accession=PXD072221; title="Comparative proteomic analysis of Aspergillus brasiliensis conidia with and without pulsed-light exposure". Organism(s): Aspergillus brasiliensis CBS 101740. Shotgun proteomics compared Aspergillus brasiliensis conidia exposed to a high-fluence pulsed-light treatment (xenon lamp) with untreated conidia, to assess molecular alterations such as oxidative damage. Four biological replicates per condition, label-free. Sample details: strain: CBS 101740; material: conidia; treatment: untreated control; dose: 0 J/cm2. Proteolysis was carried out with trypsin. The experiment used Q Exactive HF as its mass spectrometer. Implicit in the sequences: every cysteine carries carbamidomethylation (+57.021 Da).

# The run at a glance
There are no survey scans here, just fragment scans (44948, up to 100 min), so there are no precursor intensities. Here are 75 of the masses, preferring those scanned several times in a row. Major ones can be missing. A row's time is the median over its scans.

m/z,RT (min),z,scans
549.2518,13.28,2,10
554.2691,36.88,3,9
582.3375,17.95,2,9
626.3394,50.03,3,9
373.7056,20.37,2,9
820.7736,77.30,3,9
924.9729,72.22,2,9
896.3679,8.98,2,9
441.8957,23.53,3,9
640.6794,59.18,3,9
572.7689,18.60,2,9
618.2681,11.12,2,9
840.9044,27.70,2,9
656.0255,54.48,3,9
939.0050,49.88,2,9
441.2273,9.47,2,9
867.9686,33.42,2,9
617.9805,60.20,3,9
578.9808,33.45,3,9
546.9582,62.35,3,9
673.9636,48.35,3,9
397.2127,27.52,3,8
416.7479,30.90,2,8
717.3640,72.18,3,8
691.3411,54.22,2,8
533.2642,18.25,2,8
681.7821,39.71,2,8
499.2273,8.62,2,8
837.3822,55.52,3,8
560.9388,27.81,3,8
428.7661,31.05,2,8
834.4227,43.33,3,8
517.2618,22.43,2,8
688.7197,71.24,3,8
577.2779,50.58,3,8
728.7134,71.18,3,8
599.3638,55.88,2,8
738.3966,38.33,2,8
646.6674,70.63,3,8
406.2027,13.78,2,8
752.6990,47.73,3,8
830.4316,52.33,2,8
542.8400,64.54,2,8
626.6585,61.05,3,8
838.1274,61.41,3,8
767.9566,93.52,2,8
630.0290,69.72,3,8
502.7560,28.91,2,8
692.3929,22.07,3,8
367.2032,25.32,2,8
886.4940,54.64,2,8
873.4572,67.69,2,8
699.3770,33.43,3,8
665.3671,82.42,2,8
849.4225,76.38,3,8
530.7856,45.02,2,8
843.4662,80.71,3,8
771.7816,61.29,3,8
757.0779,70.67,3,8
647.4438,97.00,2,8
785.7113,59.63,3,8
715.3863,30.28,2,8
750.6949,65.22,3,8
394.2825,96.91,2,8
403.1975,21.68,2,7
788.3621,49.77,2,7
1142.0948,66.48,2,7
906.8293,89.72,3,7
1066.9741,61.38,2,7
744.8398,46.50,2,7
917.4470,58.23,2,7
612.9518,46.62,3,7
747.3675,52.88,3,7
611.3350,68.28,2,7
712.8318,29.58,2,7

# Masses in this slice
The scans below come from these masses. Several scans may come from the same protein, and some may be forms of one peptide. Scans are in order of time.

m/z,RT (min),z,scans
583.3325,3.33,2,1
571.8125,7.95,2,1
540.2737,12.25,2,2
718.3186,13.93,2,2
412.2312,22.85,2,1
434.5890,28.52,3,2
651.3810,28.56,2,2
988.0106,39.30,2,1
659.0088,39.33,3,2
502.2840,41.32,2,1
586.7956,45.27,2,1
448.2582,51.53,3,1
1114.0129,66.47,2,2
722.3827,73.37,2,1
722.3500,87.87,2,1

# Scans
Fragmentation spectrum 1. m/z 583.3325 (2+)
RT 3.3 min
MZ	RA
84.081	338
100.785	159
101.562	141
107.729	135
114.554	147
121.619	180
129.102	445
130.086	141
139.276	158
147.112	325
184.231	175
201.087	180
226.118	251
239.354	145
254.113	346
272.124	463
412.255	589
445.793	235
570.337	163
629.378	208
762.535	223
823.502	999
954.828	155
Sequence: EAAAPPKPEKK
Probability: 90%
Source protein: Lysine--tRNA ligase (ASPBRDRAFT_36867, A0A1L9V152)
Ion assignments: y7 at 823.502; y7^2 at 412.255; b3 at 272.124; y1-18 at 129.102; b3-18 at 254.113; imm K-17 at 84.081; y1 at 147.112; b2 at 201.087; y1-17 at 130.086

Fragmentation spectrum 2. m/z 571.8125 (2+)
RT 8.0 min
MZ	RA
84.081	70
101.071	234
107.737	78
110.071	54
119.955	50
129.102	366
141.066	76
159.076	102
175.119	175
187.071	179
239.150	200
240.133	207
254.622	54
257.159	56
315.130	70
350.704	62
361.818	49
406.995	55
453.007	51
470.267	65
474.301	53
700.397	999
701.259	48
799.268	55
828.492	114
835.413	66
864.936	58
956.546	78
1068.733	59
Sequence: GEQKPEVTVR
Probability: 99%
Source protein: Lysine--tRNA ligase (ASPBRDRAFT_36867, A0A1L9V152)
Ion assignments: y6 at 700.397; imm Q at 101.071; b2 at 187.071; y1 at 175.119; y7 at 828.492; a2 at 159.076; y8 at 956.546; imm K-17 at 84.081; b3 at 315.130; y8-17^2 at 470.267; y6^2 at 350.704; y2-17 at 257.159; y4 at 474.301

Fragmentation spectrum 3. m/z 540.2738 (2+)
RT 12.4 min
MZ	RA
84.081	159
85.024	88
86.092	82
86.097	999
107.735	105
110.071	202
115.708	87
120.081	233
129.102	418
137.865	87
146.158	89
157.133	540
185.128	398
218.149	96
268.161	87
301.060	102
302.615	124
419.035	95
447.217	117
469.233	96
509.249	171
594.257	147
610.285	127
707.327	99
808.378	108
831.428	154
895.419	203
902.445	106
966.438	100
Sequence: IASTIM(+15.99)NDAK
Probability: 99%
Source protein: Aspartate aminotransferase (ASPBRDRAFT_75586, A0A1L9UGV4)
Ion assignments: imm L/I at 86.097; a2 at 157.133; y1-18 at 129.102; b2 at 185.128; y8 at 895.419; imm K-17 at 84.081; y5 at 594.257; y4 at 447.217; y7 at 808.378; y9 at 966.438; y6 at 707.327; y2 at 218.149

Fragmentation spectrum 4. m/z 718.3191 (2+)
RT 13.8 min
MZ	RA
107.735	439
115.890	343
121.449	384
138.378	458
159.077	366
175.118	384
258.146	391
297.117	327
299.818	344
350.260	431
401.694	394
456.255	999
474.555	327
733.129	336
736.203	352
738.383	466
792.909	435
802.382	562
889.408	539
Sequence: TGVECSPPM(+15.99)TNAR
Probability: 90%
Source protein: Lysine--tRNA ligase (ASPBRDRAFT_36867, A0A1L9V152)
Ion assignments: y7 at 802.382; y8 at 889.408; y7-64 at 738.383; y7^2 at 401.694; b3 at 258.146; y1 at 175.118; b2 at 159.077

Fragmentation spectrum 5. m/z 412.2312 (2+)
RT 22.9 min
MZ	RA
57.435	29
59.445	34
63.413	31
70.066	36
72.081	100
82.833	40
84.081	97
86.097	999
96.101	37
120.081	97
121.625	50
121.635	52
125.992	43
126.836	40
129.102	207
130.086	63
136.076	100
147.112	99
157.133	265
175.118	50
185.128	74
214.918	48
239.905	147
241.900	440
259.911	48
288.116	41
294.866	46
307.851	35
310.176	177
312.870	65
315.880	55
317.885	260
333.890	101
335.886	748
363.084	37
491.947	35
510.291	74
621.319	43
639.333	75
Sequence: LAESIYK
Probability: 95%
Source protein: Aspartate aminotransferase (ASPBRDRAFT_75586, A0A1L9UGV4)
Ion assignments: imm L/I at 86.097; a2 at 157.133; y1-18 at 129.102; y2 at 310.176; imm Y at 136.076; y1 at 147.112; imm K-17 at 84.081; y5 at 639.333; y4 at 510.291; b2 at 185.128; y1-17 at 130.086; y5-18 at 621.319; int. AES at 288.116

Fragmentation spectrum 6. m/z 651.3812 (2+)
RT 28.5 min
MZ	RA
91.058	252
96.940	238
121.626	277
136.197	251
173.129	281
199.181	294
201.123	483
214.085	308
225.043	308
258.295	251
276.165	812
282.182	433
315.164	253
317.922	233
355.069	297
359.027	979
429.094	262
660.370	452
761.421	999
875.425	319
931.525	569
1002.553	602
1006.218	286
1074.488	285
Sequence: ISVAGITSGNVKR
Probability: 90%
Source protein: Aspartate aminotransferase (ASPBRDRAFT_75586, A0A1L9UGV4)
Ion assignments: y7 at 761.421; y10 at 1002.553; y9 at 931.525; b2 at 201.123; y6 at 660.370; b3-18 at 282.182; a2 at 173.129; int. SVAG at 315.164

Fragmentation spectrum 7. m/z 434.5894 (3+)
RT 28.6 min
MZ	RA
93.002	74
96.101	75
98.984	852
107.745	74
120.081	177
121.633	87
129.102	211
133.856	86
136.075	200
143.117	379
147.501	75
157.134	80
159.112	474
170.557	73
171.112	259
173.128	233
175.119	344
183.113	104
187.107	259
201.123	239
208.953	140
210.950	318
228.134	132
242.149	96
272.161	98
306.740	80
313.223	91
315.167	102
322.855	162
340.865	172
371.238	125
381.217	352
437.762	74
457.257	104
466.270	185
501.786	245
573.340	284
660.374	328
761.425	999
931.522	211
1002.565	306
The same neutral mass as scan 6, in a different charge state and at about the same time. The peaks in common include that scan's b2, y6, y7, y9 and y10.
Sequence: ISVAGITSGNVKR
Probability: 99%
Source protein: Aspartate aminotransferase (ASPBRDRAFT_75586, A0A1L9UGV4)
Ion assignments: y7 at 761.425; int. SV-28 at 159.112; int. VA-28 at 143.117; y7^2 at 381.217; y1 at 175.119; y6 at 660.374; y10 at 1002.565; y5 at 573.340; int. VA at 171.112; int. SV at 187.107; y10^2 at 501.786; b2 at 201.123; a2 at 173.128; y9 at 931.522; y9^2 at 466.270; int. VAG at 228.134; y9-18^2 at 457.257; b2-18 at 183.113; int. SVAG at 315.167; int. GIT at 272.161; int. AGI at 242.149; y8^2 at 437.762

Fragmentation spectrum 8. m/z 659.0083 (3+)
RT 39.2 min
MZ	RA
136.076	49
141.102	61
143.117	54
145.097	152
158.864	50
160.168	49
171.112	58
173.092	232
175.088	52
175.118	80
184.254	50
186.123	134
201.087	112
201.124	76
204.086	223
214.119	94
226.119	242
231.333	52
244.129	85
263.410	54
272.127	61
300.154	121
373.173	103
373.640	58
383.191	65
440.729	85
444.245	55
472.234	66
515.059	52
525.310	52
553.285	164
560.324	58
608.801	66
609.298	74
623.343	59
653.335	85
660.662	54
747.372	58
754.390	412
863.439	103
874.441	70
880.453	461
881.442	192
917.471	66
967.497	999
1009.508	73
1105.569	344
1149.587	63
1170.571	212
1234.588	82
Sequence: TAAEVVGIEPQPEEGIAHK
Probability: 99%
Source protein: Lysine--tRNA ligase (ASPBRDRAFT_36867, A0A1L9V152)
Ion assignments: b10 at 967.497; y8 at 880.453; y10 at 1105.569; b3-18 at 226.119; b2 at 173.092; y10^2 at 553.285; a2 at 145.097; int. AEV at 300.154; int. AE at 201.087; y8-17 at 863.439; b4 at 373.173; y8^2 at 440.729; b3 at 244.129; prec-17^3 at 653.335; y11 at 1234.588; y11-17^2 at 609.298; b5 at 472.234; y11-18^2 at 608.801; y7-18^2 at 383.191; int. GI at 171.112; a5 at 444.245; int. GI-28 at 143.117; y5 at 525.310

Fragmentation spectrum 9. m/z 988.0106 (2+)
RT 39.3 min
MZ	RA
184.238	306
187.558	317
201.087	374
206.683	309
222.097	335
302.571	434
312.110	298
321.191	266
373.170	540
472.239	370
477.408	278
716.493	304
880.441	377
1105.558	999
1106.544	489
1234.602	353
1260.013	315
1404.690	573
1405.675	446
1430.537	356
Same neutral mass as scan 8, at another charge and at about the same time. Recurring here: scan 8's b4, b5, y8, y10 and y11.
Sequence: TAAEVVGIEPQPEEGIAHK
Probability: 90%
Source protein: Lysine--tRNA ligase (ASPBRDRAFT_36867, A0A1L9V152)
Ion assignments: y10 at 1105.558; y13 at 1404.690; b4 at 373.170; y8 at 880.441; b5 at 472.239; y11 at 1234.602

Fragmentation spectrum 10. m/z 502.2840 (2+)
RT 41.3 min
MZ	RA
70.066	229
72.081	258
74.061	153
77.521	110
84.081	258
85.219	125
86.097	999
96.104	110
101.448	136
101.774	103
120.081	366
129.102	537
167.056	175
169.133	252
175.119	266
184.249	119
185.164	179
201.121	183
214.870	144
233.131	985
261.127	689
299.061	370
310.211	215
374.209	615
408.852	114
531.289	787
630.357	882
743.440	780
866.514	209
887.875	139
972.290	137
Sequence: M(+15.99)LIVGGLER
Probability: 99%
Source protein: Lysine--tRNA ligase (ASPBRDRAFT_36867, A0A1L9V152)
Ion assignments: imm L/I at 86.097; a2 at 233.131; y6 at 630.357; y5 at 531.289; y7 at 743.440; b2 at 261.127; b3 at 374.209; y1 at 175.119; imm V at 72.081; b3-64 at 310.211

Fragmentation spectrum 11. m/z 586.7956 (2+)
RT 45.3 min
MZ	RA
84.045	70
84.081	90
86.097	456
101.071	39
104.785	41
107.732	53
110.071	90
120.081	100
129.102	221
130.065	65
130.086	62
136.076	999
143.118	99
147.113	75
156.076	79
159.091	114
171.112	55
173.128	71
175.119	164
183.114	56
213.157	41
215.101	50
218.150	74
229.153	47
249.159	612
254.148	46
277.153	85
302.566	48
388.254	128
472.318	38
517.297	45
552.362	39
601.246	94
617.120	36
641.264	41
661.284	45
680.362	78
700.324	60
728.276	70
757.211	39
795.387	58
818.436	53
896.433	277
Sequence: YLTDYEGLAK
Probability: 99%
Source protein: Lysine--tRNA ligase (ASPBRDRAFT_36867, A0A1L9V152)
Ion assignments: imm Y at 136.076; a2 at 249.159; imm L/I at 86.097; y8 at 896.433; y1-18 at 129.102; y4 at 388.254; int. GL-28 at 143.118; imm K-17 at 84.081; b2 at 277.153; y6 at 680.362; y1 at 147.113; y2 at 218.150; imm E-18 at 84.045; y1-17 at 130.086; y7 at 795.387; int. GL at 171.112; y5 at 517.297

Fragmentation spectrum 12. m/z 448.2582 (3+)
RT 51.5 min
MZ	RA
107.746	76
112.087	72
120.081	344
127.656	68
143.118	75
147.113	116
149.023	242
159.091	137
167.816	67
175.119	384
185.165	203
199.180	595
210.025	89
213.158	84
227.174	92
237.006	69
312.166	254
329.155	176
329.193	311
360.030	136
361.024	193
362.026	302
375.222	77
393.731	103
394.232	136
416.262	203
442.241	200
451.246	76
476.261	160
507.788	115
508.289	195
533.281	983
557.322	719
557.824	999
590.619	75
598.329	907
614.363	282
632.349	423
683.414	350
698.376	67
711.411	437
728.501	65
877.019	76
Sequence: RGDIVGIVGFPGR
Probability: 99%
Source protein: Lysine--tRNA ligase (ASPBRDRAFT_36867, A0A1L9V152)
Ion assignments: y5 at 533.281; b6 at 598.329; b7 at 711.411; y6 at 632.349; y1 at 175.119; a7 at 683.414; imm F at 120.081; y3 at 329.193; y3-17 at 312.166; int. IV-28 at 185.165; b4 at 442.241; b3 at 329.155; y4 at 476.261; b10^2 at 507.788; int. IV at 213.158; imm R-17 at 112.087

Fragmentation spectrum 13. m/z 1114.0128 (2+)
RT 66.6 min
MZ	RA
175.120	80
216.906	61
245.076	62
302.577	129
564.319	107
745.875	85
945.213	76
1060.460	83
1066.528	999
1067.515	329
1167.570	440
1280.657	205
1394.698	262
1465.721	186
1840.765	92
Sequence: TSAEDEEANLTPNQYFEIR
Probability: 90%
Source protein: Lysine--tRNA ligase (ASPBRDRAFT_36867, A0A1L9V152)
Ion assignments: y8 at 1066.528; y9 at 1167.570; y11 at 1394.698; y10 at 1280.657; y12 at 1465.721; y4 at 564.319; b10 at 1060.460; y1 at 175.120; int. ED at 245.076

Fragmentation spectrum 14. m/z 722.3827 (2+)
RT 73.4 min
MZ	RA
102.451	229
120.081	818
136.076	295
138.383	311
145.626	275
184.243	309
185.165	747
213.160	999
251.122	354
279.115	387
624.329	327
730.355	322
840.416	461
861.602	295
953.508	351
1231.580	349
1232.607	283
Sequence: LVMFLTDNYSIK
Probability: 90%
Source protein: Lysine--tRNA ligase (ASPBRDRAFT_36867, A0A1L9V152)
Ion assignments: b2 at 213.160; imm F at 120.081; a2 at 185.165; y7 at 840.416; int. MF at 279.115; int. MF-28 at 251.122; y8 at 953.508; y10 at 1231.580; y5 at 624.329; imm Y at 136.076

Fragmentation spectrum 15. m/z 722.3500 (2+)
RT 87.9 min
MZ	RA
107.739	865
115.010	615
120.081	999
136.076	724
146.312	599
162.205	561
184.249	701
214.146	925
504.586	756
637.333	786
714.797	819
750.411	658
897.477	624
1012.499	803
Sequence: ASLCDFIDSFIR
Probability: 90%
Source protein: Translation initiation factor eIF2B subunit delta (ASPBRDRAFT_115105, A0A1L9V087)
Ion assignments: imm F at 120.081; y8 at 1012.499; y5 at 637.333; y6 at 750.411; y7 at 897.477

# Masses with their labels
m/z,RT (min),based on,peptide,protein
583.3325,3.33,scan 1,EAAAPPKPEKK,Lysine--tRNA ligase (A0A1L9V152)
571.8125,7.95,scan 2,GEQKPEVTVR,Lysine--tRNA ligase (A0A1L9V152)
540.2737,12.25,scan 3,IASTIM(+15.99)NDAK,Aspartate aminotransferase (A0A1L9UGV4)
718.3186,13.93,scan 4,TGVECSPPM(+15.99)TNAR,Lysine--tRNA ligase (A0A1L9V152)
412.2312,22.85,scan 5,LAESIYK,Aspartate aminotransferase (A0A1L9UGV4)
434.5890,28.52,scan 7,ISVAGITSGNVKR,Aspartate aminotransferase (A0A1L9UGV4)
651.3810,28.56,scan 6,ISVAGITSGNVKR,Aspartate aminotransferase (A0A1L9UGV4)
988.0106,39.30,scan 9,TAAEVVGIEPQPEEGIAHK,Lysine--tRNA ligase (A0A1L9V152)
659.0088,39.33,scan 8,TAAEVVGIEPQPEEGIAHK,Lysine--tRNA ligase (A0A1L9V152)
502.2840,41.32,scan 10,M(+15.99)LIVGGLER,Lysine--tRNA ligase (A0A1L9V152)
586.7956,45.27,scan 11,YLTDYEGLAK,Lysine--tRNA ligase (A0A1L9V152)
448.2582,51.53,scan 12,RGDIVGIVGFPGR,Lysine--tRNA ligase (A0A1L9V152)
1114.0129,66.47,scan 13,TSAEDEEANLTPNQYFEIR,Lysine--tRNA ligase (A0A1L9V152)
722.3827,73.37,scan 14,LVMFLTDNYSIK,Lysine--tRNA ligase (A0A1L9V152)
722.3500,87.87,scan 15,ASLCDFIDSFIR,Translation initiation factor eIF2B subunit delta (A0A1L9V087)

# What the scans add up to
- Scans 1, 2, 4, 8, 9, 10, 11, 12, 13 and 14: 9 peptides of Lysine--tRNA ligase (ASPBRDRAFT_36867, A0A1L9V152). These scans cover residues 49-78, 107-126, 177-189, 310-318, 432-444, 556-567 and 586-604 of its 604 residues.
- Scans 3, 5, 6 and 7: 3 peptides of Aspartate aminotransferase (ASPBRDRAFT_75586, A0A1L9UGV4). These scans cover residues 325-334 and 407-426 of its 429 residues.